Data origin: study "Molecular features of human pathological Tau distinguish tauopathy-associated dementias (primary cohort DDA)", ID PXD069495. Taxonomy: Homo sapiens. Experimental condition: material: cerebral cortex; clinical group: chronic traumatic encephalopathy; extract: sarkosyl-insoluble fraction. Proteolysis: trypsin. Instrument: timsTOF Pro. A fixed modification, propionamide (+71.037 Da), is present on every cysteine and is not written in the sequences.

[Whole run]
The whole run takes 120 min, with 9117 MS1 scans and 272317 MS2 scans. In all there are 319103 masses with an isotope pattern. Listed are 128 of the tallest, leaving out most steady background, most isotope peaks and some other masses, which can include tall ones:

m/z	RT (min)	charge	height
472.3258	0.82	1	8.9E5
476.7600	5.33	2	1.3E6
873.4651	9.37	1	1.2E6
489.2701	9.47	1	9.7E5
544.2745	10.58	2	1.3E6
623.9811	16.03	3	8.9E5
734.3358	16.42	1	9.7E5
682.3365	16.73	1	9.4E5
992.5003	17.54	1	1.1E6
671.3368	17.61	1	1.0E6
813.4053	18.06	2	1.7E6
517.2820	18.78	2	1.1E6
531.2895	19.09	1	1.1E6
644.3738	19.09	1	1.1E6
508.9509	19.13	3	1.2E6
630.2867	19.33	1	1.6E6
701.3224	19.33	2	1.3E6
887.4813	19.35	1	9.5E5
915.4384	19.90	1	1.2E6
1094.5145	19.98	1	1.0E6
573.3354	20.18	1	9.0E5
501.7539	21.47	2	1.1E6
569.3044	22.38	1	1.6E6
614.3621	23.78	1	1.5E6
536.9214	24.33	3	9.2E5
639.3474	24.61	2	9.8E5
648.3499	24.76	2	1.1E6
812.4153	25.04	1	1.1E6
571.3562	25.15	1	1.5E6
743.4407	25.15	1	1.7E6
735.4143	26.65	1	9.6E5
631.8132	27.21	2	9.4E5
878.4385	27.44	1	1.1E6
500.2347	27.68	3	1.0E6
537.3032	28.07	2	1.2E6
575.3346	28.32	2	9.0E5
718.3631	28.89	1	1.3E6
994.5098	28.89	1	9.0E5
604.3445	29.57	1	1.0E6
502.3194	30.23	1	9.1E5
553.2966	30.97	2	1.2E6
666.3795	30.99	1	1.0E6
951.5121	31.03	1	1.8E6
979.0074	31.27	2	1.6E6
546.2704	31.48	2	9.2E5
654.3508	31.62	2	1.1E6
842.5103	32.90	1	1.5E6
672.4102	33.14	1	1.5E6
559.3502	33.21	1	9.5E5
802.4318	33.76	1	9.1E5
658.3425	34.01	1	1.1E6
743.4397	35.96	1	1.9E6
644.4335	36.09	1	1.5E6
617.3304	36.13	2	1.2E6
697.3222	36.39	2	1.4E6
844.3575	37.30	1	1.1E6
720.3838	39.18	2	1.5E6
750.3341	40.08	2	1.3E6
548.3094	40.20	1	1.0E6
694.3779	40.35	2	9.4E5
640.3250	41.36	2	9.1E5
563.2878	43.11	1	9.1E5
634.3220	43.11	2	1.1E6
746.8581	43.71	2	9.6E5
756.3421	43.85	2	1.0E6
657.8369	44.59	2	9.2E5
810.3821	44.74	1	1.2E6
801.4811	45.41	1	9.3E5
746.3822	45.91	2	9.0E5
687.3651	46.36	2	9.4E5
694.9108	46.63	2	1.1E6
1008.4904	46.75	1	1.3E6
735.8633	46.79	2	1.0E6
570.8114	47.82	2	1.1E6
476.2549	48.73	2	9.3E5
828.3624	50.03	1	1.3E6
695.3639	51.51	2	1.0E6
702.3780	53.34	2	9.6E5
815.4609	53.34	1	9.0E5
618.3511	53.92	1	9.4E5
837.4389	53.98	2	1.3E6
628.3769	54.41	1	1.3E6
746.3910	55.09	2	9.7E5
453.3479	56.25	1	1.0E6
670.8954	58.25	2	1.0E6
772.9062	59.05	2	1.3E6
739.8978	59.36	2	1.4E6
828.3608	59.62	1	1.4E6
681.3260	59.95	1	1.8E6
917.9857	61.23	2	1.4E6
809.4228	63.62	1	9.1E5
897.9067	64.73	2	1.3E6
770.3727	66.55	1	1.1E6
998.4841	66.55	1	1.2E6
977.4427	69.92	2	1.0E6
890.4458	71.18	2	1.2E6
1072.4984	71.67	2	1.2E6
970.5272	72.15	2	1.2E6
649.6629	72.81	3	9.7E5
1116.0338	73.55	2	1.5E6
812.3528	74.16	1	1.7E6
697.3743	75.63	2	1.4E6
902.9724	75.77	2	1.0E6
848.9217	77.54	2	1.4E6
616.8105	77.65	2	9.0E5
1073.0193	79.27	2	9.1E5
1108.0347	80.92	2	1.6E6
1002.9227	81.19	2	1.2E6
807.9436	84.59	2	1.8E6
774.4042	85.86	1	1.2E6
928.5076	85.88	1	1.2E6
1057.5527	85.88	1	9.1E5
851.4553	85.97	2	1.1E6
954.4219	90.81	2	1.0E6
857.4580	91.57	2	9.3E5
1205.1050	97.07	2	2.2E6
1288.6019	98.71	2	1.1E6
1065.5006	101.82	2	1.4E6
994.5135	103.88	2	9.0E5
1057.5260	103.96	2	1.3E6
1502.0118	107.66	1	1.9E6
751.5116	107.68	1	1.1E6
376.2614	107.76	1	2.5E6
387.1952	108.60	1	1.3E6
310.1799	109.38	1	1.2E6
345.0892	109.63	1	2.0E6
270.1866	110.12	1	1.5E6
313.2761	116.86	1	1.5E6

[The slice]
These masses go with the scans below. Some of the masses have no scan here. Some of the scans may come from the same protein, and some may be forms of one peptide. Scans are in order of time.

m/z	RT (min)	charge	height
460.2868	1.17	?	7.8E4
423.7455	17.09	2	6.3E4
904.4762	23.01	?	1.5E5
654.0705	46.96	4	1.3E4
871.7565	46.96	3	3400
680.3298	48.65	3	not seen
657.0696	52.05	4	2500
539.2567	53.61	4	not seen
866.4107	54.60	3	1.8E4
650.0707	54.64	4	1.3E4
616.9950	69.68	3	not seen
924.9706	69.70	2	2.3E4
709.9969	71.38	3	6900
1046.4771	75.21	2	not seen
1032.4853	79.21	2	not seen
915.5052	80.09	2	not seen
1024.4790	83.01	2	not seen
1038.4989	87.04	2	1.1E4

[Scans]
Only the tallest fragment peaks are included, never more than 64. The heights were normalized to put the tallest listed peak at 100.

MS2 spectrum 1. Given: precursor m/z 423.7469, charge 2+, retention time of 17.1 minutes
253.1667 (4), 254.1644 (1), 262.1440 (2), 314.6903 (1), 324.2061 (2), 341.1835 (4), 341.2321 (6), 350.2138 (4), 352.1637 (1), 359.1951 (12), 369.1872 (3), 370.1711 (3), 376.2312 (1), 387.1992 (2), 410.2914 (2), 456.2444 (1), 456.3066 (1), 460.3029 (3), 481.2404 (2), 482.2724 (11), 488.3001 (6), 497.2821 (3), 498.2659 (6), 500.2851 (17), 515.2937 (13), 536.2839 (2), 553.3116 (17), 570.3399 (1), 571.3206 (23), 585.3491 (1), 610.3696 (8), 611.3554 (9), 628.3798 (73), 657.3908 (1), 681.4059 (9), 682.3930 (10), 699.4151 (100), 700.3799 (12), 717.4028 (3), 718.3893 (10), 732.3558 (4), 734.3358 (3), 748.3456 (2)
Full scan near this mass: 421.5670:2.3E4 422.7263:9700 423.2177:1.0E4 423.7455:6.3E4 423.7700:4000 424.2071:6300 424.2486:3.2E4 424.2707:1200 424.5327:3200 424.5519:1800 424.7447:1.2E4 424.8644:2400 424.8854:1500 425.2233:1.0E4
Ranked matches:
* FAIRPDK | 0.99
Annotated peaks: 699.4151 y6, 628.3798 y5, 515.2937 y4, 700.3799 b6, 359.1951 y3, 482.2724 int IRPD, 682.3930 y6-17, 681.4059 y6-18, 611.3554 y5-17, 610.3696 y5-18, 341.2321 int AIR, 498.2659 y4-17, 488.3001 b4, 350.2138 y6(2+), 341.1835 y3-18, 460.3029 a4, 497.2821 y4-18, 369.1872 int RPD, 262.1440 y2, 314.6903 y5(2+), 585.3491 b5, 254.1644 int RP

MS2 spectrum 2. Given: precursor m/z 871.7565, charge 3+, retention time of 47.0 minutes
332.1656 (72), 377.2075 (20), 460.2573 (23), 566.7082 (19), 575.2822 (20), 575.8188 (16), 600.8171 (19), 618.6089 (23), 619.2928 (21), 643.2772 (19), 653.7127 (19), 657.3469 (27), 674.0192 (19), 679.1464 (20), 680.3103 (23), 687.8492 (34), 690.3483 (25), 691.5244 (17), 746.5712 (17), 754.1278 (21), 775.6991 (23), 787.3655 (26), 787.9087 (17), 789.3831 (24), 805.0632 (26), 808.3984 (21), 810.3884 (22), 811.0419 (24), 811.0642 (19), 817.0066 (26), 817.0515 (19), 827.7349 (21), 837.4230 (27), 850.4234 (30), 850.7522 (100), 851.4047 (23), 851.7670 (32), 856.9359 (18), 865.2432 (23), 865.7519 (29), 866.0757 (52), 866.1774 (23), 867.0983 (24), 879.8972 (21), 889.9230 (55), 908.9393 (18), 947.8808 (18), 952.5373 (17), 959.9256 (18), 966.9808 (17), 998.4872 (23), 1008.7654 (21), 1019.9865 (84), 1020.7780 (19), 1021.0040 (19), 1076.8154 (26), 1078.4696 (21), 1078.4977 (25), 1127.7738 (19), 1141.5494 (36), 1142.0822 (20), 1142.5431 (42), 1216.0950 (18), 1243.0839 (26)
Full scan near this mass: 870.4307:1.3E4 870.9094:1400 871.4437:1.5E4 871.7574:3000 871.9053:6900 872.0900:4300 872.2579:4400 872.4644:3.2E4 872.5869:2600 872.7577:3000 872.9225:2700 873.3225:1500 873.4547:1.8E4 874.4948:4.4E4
Ranked matches:
* AIM[Oxidation]KDPDDHTVCHLLFANQTEK | 0.99
Annotated peaks: 1019.9865 y17(2+), 332.1656 b3, 866.0757 parent-17(3+), 1141.5494 y19(2+), 687.8492 y11(2+), 850.4234 parent-64(3+), 865.7519 parent-18(3+), 837.4230 y7, 787.3655 b7, 690.3483 y6, 460.2573 b4, 619.2928 y5, 377.2075 y3, 575.2822 b5, 600.8171 y10(2+), 787.9087 y13(2+)

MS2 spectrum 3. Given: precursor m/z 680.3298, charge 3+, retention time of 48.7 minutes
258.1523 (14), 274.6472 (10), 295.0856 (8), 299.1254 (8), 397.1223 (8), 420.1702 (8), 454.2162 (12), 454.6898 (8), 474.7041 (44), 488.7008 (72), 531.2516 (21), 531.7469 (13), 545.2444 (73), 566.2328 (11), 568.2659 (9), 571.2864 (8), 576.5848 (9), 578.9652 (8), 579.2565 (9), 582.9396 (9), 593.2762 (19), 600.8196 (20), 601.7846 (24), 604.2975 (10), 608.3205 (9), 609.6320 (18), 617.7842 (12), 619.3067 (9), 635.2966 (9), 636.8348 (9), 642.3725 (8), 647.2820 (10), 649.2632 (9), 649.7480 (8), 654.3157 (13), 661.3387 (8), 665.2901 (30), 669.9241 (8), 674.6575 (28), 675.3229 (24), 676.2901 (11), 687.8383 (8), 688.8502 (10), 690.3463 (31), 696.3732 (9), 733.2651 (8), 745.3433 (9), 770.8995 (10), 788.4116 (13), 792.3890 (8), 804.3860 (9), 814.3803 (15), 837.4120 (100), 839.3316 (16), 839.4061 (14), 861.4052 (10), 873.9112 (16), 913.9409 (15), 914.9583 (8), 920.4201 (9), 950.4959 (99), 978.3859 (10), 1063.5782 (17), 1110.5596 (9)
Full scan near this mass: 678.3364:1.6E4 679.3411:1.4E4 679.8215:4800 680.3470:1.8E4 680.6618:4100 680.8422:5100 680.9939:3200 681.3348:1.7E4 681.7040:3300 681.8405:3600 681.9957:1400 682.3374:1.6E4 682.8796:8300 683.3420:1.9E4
Against scan 2, the neutral mass is about 574.28 Da lighter. Shared peaks include scan 2's y5, y6, y7, y10(2+) and y11(2+).
Ranked matches:
* PDDHTVCHLLFANQTEK | 0.99
Annotated peaks: 837.4120 y7, 950.4959 y8, 545.2444 b9(2+), 488.7008 b8(2+), 690.3463 y6, 665.2901 b6, 674.6575 parent-17(3+), 601.7846 b10(2+), 675.3229 b11(2+), 600.8196 y10(2+), 609.6320 y15(3+), 1063.5782 y9, 839.3316 b7, 873.9112 b15-17(2+), 913.9409 y15(2+), 647.2820 b6-18, 619.3067 y5, 420.1702 b7(2+), 687.8383 y11(2+)

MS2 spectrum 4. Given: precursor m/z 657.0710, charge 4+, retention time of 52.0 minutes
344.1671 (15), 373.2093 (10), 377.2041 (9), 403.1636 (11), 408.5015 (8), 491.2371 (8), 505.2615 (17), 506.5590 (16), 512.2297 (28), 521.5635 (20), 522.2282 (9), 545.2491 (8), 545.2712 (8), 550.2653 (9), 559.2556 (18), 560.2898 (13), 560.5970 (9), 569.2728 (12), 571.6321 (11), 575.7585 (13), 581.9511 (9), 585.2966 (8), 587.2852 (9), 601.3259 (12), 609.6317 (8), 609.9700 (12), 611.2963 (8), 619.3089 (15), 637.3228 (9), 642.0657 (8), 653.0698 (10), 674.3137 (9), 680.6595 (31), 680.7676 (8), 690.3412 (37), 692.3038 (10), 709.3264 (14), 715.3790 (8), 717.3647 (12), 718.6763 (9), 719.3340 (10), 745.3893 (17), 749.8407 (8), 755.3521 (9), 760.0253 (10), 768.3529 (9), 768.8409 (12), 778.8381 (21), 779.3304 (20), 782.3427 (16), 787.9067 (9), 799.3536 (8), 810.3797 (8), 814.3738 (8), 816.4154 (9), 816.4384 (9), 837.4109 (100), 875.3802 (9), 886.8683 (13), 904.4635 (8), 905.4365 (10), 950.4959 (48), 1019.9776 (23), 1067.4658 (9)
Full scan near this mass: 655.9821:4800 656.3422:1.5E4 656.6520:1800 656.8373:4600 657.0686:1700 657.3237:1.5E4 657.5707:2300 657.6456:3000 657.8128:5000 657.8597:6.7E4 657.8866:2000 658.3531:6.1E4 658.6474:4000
Relative to scan 2, the neutral mass is about 12.01 Da heavier. The peaks in common include scan 2's y3, y6, y7, y13(2+) and y17(2+). Shifted by that mass: that scan's b3 to 344.1671, b5 to 587.2852.
Ranked matches:
* [Formyl]-AIMKDPDDHTVCHLLFANQTEK | 0.85
Annotated peaks: 837.4109 y7, 950.4959 y8, 690.3412 y6, 512.2297 int HTVC, 1019.9776 y17(2+), 521.5635 b13(3+), 559.2556 b14(3+), 505.2615 y4, 782.3427 b7-17, 619.3089 y5, 344.1671 b3, 609.9700 y15(3+) M+1, 569.2728 b5-18, 905.4365 y15-17(2+), 587.2852 b5, 718.6763 y18(3+), 787.9067 y13(2+), 377.2041 y3, 799.3536 b7, 609.6317 y15(3+)

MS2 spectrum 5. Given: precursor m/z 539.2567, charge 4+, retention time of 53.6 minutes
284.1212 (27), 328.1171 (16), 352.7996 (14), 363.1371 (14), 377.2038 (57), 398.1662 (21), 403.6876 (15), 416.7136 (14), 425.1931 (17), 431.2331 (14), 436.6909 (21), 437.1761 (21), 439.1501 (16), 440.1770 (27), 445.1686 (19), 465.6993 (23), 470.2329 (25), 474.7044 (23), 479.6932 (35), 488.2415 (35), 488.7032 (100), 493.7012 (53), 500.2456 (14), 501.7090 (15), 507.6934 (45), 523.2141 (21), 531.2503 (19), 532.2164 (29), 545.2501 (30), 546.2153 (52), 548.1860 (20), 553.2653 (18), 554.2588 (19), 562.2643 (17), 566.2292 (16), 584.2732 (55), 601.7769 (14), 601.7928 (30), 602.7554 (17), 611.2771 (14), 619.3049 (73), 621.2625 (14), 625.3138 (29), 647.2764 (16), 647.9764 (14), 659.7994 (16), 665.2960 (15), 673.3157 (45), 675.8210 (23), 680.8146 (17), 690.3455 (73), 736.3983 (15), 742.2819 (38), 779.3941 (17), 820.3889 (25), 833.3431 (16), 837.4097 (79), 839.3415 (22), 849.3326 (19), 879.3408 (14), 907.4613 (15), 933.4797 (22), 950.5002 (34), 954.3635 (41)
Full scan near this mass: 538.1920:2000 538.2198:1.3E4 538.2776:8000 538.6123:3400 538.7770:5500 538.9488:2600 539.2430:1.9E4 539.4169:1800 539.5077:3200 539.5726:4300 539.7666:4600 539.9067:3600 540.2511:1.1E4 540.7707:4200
Relative to scan 3, the neutral mass is about 115.03 Da heavier. Recurring here: that scan's y5, y6, y7 and y8. Moved by the same mass, divided by the ion's charge: scan 3's b7 to 954.3635 (b8 here), b8(2+) to 546.2153 (b9(2+) here), b9(2+) to 602.7554 (b10(2+) here), y15(3+) to 647.9764 (y16(3+) here).
Ranked matches:
* DPDDHTVCHLLFANQTEK | 0.99
Annotated peaks: 837.4097 y7, 619.3049 y5, 690.3455 y6, 377.2038 y3, 546.2153 b9(2+), 673.3157 y6-17, 954.3635 b8, 488.2415 y4-17, 950.5002 y8, 820.3889 y7-17, 602.7554 b10(2+), 779.3941 y13-17(2+), 328.1171 b3, 647.9764 y16(3+)

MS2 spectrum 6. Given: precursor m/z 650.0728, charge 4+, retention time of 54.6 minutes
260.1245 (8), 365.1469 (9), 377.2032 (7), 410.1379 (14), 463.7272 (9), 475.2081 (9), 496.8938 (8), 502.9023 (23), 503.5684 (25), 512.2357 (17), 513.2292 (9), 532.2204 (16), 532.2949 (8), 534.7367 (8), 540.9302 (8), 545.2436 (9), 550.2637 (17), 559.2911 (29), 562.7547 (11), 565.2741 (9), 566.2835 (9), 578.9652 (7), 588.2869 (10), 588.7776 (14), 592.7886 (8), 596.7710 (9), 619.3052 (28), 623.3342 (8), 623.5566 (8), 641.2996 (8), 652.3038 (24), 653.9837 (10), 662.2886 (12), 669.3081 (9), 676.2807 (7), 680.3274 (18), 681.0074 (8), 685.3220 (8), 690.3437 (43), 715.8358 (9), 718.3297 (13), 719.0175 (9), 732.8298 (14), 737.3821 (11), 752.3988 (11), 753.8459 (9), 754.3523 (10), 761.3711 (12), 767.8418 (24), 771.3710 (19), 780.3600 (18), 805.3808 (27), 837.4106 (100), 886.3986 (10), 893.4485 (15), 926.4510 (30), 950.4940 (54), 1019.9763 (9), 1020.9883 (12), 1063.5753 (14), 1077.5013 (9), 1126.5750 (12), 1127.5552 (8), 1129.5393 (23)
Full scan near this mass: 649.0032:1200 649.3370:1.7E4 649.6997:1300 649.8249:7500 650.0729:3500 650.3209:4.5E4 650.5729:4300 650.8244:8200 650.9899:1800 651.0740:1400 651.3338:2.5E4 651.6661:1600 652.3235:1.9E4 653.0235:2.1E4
Compared with scan 2, the neutral mass is about 15.99 Da lighter. Recurring here: scan 2's y3, y5, y6 and y7. Moved by the same mass: that scan's b5 to 559.2911, b7 to 771.3710.
Ranked matches:
* AIMKDPDDHTVCHLLFANQTEK | 0.99
Annotated peaks: 837.4106 y7, 950.4940 y8, 690.3437 y6, 559.2911 b5, 619.3052 y5, 767.8418 b13(2+), 771.3710 b7, 680.3274 y17(3+), 512.2357 b9(2+), 1063.5753 y9, 761.3711 y19(3+), 737.3821 y12(2+), 562.7547 b10(2+), 886.3986 b8, 1077.5013 y18(2+), 532.2949 y9(2+), 377.2032 y3

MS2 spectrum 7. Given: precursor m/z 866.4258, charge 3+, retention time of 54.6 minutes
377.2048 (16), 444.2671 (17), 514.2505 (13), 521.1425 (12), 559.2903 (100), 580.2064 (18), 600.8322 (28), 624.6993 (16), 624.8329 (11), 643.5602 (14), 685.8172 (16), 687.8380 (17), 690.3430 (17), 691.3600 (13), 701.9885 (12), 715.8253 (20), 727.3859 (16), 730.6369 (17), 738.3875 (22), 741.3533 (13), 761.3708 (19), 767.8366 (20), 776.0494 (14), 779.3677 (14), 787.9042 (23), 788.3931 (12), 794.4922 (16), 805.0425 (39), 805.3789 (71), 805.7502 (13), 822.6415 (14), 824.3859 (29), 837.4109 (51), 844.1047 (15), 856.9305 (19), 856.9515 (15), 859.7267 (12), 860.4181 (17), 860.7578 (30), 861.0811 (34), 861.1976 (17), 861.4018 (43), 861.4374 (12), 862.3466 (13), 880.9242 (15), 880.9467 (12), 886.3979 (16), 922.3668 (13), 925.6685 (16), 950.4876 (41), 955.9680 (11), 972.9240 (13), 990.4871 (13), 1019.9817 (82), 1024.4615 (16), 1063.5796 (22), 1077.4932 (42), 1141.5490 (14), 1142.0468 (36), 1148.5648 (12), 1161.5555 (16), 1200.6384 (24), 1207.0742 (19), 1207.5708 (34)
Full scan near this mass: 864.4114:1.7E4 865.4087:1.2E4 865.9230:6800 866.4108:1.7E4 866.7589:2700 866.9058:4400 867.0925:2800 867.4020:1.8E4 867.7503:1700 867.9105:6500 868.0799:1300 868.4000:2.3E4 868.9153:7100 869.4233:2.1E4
Same neutral mass as scan 6, in a different charge state and at about the same time. Recurring here: scan 6's b13(2+), y3, y6, y7, y8, y9, y18(2+) and y19(3+).
Ranked matches:
* AIMKDPDDHTVCHLLFANQTEK | 0.99
Annotated peaks: 559.2903 b5, 1019.9817 y17(2+), 805.3789 y20(3+) M+1, 837.4109 y7, 1077.4932 y18(2+), 950.4876 y8, 805.0425 y20(3+), 1142.0468 y19(2+) M+1, 1207.5708 y20(2+) M+1, 860.7578 parent-17(3+), 824.3859 b14(2+), 600.8322 y10(2+), 1200.6384 y10, 787.9042 y13(2+), 1063.5796 y9, 767.8366 b13(2+), 761.3708 y19(3+), 1207.0742 y20(2+), 690.3430 y6, 687.8380 y11(2+), 444.2671 b4, 860.4181 parent-18(3+), 377.2048 y3, 1161.5555 b20(2+), 886.3979 b8, 880.9242 b15(2+), 1141.5490 y19(2+)

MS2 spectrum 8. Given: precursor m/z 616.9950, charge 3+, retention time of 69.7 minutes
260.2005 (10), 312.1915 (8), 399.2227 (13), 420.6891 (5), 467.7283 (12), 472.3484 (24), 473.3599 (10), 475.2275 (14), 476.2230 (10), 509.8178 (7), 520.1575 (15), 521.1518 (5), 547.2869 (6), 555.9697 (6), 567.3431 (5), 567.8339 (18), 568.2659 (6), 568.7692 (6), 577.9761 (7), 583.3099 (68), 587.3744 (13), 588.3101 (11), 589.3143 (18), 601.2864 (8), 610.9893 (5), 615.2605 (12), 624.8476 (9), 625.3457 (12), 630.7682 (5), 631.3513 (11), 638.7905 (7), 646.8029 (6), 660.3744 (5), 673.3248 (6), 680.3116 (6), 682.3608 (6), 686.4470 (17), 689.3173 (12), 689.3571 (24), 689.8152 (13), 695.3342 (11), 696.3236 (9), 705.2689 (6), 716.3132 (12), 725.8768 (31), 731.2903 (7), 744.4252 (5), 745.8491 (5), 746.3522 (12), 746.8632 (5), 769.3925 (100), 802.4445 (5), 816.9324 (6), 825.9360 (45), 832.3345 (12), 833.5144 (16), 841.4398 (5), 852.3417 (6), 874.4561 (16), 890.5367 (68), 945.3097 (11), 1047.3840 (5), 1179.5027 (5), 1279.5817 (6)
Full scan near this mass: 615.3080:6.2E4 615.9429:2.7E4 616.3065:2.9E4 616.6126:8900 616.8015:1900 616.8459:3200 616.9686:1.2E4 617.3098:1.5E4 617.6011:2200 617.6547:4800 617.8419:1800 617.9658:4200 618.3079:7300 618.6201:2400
Ranked matches:
* TPISSDDDKGFVDLVIK | 0.99
Annotated peaks: 769.3925 y14(2+), 890.5367 y8, 583.3099 y16(3+), 825.9360 y15(2+), 725.8768 y13(2+), 472.3484 y4, 686.4470 y6, 874.4561 y16(2+), 833.5144 y7, 587.3744 y5, 689.8152 b13(2+) M+1, 399.2227 b4, 689.3173 b13(2+), 615.2605 int PISSDD, 716.3132 b7, 625.3457 y11(2+) M+1, 260.2005 y2, 624.8476 y11(2+), 312.1915 b3, 601.2864 b6, 509.8178 y9(2+), 680.3116 b13-18(2+), 682.3608 y12(2+), 816.9324 y15-18(2+), 610.9893 parent-18(3+), 567.3431 y10(2+), 745.8491 b14(2+)

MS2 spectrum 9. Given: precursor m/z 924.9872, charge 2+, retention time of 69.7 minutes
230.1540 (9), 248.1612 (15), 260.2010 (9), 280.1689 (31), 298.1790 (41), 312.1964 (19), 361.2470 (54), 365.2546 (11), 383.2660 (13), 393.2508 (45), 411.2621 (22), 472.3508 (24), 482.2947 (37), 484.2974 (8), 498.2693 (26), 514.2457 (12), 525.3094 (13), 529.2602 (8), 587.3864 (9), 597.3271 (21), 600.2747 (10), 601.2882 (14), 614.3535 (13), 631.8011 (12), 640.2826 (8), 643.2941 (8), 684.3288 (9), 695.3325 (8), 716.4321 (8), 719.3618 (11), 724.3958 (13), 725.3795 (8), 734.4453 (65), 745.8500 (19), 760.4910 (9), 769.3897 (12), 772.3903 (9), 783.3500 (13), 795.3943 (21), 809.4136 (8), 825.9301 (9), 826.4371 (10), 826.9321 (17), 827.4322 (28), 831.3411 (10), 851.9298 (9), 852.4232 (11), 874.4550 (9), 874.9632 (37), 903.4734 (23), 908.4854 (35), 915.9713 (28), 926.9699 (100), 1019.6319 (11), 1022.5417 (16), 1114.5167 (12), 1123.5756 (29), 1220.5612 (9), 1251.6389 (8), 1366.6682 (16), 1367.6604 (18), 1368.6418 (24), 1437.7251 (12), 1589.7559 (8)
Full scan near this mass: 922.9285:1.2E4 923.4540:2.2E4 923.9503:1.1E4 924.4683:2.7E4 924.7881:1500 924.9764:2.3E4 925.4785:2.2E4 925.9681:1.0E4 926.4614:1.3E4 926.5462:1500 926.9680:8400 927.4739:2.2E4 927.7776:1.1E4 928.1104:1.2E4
The same neutral mass as scan 8, at another charge and at about the same time. Shared peaks include that scan's b6, b14(2+), y2, y4, y5, y14(2+), y15(2+) and y16(2+).
Ranked matches:
* TPISSDDDKGFVDLVIK | 0.98
Annotated peaks: 827.4322 y15(2+) M+3, 915.9713 parent-18(2+), 472.3508 y4, 795.3943 b15(2+), 312.1964 b3, 745.8500 b14(2+), 826.9321 y15(2+) M+2, 601.2882 b6, 769.3897 y14(2+), 631.8011 b12(2+), 826.4371 y15(2+) M+1, 831.3411 b8, 260.2010 y2, 825.9301 y15(2+), 587.3864 y5, 851.9298 b16(2+), 874.4550 y16(2+), 1589.7559 b15

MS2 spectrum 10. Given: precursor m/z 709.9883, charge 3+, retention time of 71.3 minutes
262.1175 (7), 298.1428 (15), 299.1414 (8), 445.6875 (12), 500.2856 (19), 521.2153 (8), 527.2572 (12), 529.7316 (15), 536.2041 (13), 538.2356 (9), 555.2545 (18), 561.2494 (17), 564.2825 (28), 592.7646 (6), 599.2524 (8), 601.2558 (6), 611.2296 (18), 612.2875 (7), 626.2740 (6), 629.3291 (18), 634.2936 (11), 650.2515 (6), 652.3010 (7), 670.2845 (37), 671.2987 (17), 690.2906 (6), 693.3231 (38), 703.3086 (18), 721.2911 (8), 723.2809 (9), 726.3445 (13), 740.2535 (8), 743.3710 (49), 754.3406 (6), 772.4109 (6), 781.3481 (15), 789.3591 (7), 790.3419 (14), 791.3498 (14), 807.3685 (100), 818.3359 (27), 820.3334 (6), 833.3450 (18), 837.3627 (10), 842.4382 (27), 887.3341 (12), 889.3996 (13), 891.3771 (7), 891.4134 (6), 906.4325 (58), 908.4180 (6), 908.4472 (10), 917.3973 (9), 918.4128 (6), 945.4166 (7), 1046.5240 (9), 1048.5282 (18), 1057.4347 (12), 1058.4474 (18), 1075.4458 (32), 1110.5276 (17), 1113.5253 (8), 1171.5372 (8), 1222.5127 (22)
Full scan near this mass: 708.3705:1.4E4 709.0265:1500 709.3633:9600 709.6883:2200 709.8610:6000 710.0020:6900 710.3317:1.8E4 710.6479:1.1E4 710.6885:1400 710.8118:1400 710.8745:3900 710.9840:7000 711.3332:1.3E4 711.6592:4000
Ranked matches:
* APEAWDYGQGFVNEEM[Oxidation]IR | 0.99
Annotated peaks: 807.3685 y6, 906.4325 y7, 743.3710 y6-64, 693.3231 y5, 670.2845 b6, 1075.4458 b10, 564.2825 y4, 842.4382 y7-64, 1222.5127 b11, 500.2856 y4-64, 833.3450 b7, 555.2545 b5, 629.3291 y5-64, 1110.5276 y9, 298.1428 b3, 791.3498 y6-17 M+1, 790.3419 y6-17, 889.3996 y7-17, 527.2572 y8(2+), 1057.4347 b10-18, 1046.5240 y9-64, 789.3591 y6-18

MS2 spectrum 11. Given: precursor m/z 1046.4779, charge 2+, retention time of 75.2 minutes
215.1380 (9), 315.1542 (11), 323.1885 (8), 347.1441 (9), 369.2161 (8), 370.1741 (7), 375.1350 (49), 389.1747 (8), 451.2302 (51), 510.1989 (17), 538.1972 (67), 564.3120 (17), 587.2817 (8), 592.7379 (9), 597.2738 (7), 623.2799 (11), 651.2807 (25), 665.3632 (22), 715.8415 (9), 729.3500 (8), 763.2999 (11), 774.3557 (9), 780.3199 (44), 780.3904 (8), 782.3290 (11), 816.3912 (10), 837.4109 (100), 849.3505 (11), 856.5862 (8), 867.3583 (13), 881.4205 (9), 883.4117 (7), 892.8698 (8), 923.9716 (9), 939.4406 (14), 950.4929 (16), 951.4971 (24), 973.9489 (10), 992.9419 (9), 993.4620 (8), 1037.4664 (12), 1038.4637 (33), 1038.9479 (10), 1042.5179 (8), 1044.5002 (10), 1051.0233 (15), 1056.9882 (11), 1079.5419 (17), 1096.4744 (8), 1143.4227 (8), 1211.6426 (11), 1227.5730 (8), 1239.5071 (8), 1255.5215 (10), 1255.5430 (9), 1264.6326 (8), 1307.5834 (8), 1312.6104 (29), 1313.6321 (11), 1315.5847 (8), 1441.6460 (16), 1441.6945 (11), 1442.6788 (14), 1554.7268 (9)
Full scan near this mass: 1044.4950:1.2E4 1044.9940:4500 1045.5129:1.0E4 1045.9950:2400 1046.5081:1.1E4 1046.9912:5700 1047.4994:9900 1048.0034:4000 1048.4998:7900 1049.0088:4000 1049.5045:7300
Ranked matches:
* [Formyl]-MSQYLESM[Oxidation]QIGDTIEFR | 0.85
Annotated peaks: 837.4109 y7, 538.1972 b4, 451.2302 y3, 375.1350 b3, 780.3199 b6, 1312.6104 y11, 651.2807 b5, 665.3632 y5, 564.3120 y4, 510.1989 a4, 1441.6460 y12, 950.4929 y8, 867.3583 b7, 1037.4664 parent-18(2+), 763.2999 b6-17, 849.3505 b7-18, 1554.7268 y13, 215.1380 int TI, 1255.5430 b10, 347.1441 a3, 780.3904 y6

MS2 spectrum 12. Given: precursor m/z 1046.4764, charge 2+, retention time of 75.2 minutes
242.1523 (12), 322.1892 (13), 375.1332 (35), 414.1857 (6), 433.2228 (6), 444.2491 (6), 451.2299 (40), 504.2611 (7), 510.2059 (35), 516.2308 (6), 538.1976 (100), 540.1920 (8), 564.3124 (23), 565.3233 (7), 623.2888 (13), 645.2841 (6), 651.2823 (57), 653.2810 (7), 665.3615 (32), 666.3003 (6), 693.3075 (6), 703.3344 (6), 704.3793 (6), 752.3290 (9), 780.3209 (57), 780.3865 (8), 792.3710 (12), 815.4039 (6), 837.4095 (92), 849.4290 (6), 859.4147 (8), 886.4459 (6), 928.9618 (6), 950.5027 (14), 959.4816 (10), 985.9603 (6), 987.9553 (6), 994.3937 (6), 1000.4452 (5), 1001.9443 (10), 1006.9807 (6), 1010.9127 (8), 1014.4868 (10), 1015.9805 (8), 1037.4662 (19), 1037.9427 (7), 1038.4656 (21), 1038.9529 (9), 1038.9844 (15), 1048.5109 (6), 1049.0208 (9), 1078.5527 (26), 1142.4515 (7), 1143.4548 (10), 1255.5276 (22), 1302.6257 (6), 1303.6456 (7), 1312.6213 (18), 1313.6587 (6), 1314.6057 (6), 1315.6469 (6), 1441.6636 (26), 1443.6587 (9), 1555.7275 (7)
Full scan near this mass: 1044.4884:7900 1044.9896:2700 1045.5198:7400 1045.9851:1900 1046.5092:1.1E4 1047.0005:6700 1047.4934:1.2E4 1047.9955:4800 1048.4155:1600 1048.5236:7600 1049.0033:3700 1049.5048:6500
The same precursor as scan 11 and at about the same time. The peaks in common include that scan's y3, y4, y5, y6, y7, y8, y11 and y12.
Ranked matches:
* [Formyl]-MSQYLESM[Oxidation]QIGDTIEFR | 0.85
Annotated peaks: 538.1976 b4, 837.4095 y7, 651.2823 b5, 780.3209 b6, 451.2299 y3, 375.1332 b3, 665.3615 y5, 1441.6636 y12, 1078.5527 y9, 564.3124 y4, 1255.5276 b10, 1037.4662 parent-18(2+), 1312.6213 y11, 950.5027 y8, 322.1892 y2, 623.2888 a5, 242.1523 int QI, 1143.4548 b9 M+1, 752.3290 a6, 859.4147 y14(2+), 780.3865 y6, 1142.4515 b9, 433.2228 y3-18

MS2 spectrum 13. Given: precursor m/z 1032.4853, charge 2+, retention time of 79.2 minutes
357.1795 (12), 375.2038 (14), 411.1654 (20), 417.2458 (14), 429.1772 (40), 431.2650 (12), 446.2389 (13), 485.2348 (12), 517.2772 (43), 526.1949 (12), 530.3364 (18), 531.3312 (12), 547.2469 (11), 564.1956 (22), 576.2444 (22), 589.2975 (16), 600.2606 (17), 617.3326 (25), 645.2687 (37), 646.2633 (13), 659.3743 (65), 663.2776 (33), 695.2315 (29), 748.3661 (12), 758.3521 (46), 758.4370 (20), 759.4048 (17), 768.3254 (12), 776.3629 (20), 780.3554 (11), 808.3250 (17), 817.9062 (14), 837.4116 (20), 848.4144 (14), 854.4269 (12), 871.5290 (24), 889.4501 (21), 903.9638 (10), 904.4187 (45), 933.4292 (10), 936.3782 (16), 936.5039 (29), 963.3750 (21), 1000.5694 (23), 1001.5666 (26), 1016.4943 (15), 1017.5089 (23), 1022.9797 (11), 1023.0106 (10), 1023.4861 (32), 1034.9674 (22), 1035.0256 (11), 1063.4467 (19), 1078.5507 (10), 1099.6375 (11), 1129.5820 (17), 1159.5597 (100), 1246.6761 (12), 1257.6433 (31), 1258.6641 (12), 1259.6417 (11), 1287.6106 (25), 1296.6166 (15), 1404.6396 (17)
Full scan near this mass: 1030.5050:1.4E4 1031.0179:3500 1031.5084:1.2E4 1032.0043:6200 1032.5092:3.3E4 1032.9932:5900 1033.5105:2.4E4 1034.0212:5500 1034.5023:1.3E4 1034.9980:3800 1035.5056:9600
Ranked matches:
* M[Oxidation]SQYLESMQIGDTIEFR | 0.90
Annotated peaks: 1023.4861 parent-18(2+), 837.4116 y7, 1296.6166 y11, 526.1949 b4, 768.3254 b6, 1078.5507 y9
Further peaks fit a co-eluting peptide: ADAVQDSEM[Oxidation]VELVELEIR [z=2] - 417.2458 y3, 485.2348 b5, 600.2606 b6, 659.3743 y5, 758.4370 y6, 871.5290 y7, 963.3750 b9, 1000.5694 y8, 1099.6375 y9, 1246.6761 y10

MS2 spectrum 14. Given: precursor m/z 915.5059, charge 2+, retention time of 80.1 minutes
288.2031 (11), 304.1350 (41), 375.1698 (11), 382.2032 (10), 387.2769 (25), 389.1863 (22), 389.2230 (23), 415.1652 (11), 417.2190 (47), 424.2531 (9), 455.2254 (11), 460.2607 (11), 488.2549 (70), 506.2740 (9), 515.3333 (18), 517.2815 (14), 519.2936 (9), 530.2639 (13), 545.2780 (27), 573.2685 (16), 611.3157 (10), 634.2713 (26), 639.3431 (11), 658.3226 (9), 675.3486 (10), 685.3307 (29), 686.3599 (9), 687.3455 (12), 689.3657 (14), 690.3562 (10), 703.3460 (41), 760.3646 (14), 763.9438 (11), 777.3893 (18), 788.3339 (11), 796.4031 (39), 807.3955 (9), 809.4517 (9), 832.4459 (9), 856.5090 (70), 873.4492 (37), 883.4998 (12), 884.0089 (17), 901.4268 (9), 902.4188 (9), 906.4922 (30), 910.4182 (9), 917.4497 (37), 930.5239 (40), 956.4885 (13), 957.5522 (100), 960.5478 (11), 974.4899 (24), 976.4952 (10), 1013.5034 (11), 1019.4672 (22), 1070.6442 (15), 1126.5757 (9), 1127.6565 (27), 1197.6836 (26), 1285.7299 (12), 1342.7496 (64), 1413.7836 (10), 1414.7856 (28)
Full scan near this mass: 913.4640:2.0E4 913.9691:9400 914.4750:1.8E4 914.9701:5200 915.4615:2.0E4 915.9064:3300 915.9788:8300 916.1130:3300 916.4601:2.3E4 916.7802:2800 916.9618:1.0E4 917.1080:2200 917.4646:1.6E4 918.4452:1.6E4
Ranked matches:
* VGM[Oxidation]IAGGTGITPMLQVIR | 0.99
Annotated peaks: 957.5522 y8, 856.5090 y7, 488.2549 b5, 1342.7496 y13, 417.2190 b4, 304.1350 b3, 703.3460 b8, 873.4492 b10, 906.4922 parent-18(2+), 685.3307 b8-18, 1127.6565 y10, 545.2780 b6, 387.2769 y3, 974.4899 b11, 389.2230 a4, 389.1863 int GM[Oxidation]IA, 515.3333 y4, 884.0089 parent-64(2+) M+1, 1070.6442 y9, 517.2815 a6, 760.3646 b9, 956.4885 b11-18, 883.4998 parent-64(2+), 1285.7299 y12, 763.9438 y15(2+), 639.3431 b8-64, 460.2607 a5, 288.2031 y2, 1413.7836 y14, 675.3486 a8, 424.2531 b5-64, 809.4517 b10-64

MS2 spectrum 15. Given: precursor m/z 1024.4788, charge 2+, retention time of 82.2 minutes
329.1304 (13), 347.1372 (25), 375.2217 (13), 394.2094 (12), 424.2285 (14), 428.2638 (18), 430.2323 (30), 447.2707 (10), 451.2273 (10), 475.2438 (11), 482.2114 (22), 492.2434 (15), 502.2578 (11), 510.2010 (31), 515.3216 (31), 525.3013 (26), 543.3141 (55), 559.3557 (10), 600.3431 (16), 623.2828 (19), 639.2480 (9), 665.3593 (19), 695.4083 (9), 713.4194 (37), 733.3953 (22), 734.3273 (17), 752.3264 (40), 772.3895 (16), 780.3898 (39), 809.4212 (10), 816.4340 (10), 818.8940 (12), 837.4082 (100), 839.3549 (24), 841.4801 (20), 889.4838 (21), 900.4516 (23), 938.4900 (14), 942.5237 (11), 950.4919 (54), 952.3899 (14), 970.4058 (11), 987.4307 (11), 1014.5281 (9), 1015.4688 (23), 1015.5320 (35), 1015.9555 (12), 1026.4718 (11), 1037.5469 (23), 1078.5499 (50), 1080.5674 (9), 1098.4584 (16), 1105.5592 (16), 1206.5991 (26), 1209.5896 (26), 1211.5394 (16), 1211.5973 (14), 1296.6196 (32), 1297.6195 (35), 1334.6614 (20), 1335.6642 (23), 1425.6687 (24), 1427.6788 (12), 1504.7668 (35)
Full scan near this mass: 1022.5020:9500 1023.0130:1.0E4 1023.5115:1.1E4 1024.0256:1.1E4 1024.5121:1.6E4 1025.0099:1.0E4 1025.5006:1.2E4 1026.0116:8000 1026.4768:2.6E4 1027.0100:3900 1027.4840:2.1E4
Relative to scan 13, the neutral mass is about 16.01 Da lighter. Recurring here: scan 13's y7, y9 and y11. Shifted by that mass: that scan's b6 to 752.3264.
Ranked matches:
* MSQYLESMQIGDTIEFR | 0.99
Annotated peaks: 837.4082 y7, 950.4919 y8, 1078.5499 y9, 752.3264 b6, 780.3898 y6, 1297.6195 y11 M+1, 1296.6196 y11, 510.2010 b4, 1209.5896 y10, 347.1372 b3, 1425.6687 y12, 839.3549 b7, 1015.4688 parent-18(2+), 665.3593 y5, 623.2828 b5, 1098.4584 b9, 1211.5394 b10, 492.2434 int SQYL, 952.3899 b8-18, 329.1304 b3-18, 1015.9555 parent-17(2+), 970.4058 b8, 451.2273 y3
Further peaks fit a co-eluting peptide: LGSTAIGIQTSEGVCLAVEK [z=2] - 375.2217 y3, 543.3141 b6, 713.4194 b8, 841.4801 b9, 889.4838 y8, 942.5237 b10, 1105.5592 y10, 1206.5991 y11, 1334.6614 y12, 1504.7668 y14

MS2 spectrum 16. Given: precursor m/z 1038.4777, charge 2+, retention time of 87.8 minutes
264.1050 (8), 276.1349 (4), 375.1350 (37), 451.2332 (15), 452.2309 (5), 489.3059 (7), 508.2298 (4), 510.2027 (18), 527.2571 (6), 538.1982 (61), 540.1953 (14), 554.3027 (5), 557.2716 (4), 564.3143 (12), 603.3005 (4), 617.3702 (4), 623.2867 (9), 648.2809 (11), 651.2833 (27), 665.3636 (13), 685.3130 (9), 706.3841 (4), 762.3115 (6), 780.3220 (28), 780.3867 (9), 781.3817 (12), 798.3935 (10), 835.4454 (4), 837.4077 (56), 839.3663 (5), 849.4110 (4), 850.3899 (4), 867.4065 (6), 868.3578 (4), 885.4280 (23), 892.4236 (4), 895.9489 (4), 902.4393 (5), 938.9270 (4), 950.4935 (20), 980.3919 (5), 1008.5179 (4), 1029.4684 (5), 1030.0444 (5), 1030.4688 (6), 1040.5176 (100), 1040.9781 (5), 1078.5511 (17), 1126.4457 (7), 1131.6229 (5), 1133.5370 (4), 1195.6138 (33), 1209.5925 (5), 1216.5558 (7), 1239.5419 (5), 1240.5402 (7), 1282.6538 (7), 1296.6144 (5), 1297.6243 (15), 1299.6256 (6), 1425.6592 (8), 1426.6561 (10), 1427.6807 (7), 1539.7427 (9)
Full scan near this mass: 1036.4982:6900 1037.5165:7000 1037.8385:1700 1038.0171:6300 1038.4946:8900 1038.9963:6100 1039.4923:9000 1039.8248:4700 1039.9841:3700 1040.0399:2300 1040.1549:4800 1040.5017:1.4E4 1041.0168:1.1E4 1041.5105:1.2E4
Relative to scan 12, this peptide measures about 16.00 Da lighter. Shared peaks include that scan's b6, y3, y4, y5, y6, y7, y8 and y9. Moved by the same mass: scan 12's b9 to 1126.4457, b10 to 1239.5419, y11 to 1296.6144, y12 to 1425.6592.
Ranked matches:
* [Formyl]-MSQYLESMQIGDTIEFR | 0.85
Annotated peaks: 538.1982 b4, 837.4077 y7, 375.1350 b3, 780.3220 b6, 651.2833 b5, 950.4935 y8, 510.2027 a4, 1078.5511 y9, 451.2332 y3, 665.3636 y5, 564.3143 y4, 1426.6561 y12 M+1, 780.3867 y6, 623.2867 a5, 1425.6592 y12, 1126.4457 b9, 1240.5402 b10 M+1, 762.3115 b6-18, 980.3919 b8-18, 1209.5925 y10, 1239.5419 b10, 1029.4684 parent-18(2+), 1296.6144 y11

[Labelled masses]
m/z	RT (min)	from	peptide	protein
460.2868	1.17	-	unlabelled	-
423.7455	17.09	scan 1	FAIRPDK	CYB5R3
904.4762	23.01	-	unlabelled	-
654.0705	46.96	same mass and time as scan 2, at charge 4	AIM[Oxidation]KDPDDHTVCHLLFANQTEK	CYB5R3
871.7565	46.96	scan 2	AIM[Oxidation]KDPDDHTVCHLLFANQTEK	CYB5R3
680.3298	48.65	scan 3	PDDHTVCHLLFANQTEK	CYB5R3
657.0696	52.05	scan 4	[Formyl]-AIMKDPDDHTVCHLLFANQTEK	CYB5R3
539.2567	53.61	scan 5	DPDDHTVCHLLFANQTEK	CYB5R3
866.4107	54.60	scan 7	AIMKDPDDHTVCHLLFANQTEK	CYB5R3
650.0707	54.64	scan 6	AIMKDPDDHTVCHLLFANQTEK	CYB5R3
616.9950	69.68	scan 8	TPISSDDDKGFVDLVIK	CYB5R3
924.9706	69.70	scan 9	TPISSDDDKGFVDLVIK	CYB5R3
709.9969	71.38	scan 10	APEAWDYGQGFVNEEM[Oxidation]IR	CYB5R3
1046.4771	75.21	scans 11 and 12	[Formyl]-MSQYLESM[Oxidation]QIGDTIEFR	CYB5R3
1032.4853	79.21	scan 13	M[Oxidation]SQYLESMQIGDTIEFR	CYB5R3
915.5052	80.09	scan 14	VGM[Oxidation]IAGGTGITPMLQVIR	CYB5R3
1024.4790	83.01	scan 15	MSQYLESMQIGDTIEFR	CYB5R3
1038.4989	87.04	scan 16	[Formyl]-MSQYLESMQIGDTIEFR	CYB5R3

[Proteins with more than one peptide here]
- Scans 1, 2, 3, 4, 5, 6, 7, 8, 9, 10, 11, 12, 13, 14, 15 and 16: 8 peptides of NADH-cytochrome b5 reductase 3 (CYB5R3, P00387). These scans cover residues 95-111, 127-143, 157-163, 175-214 and 242-259 of its 301 residues.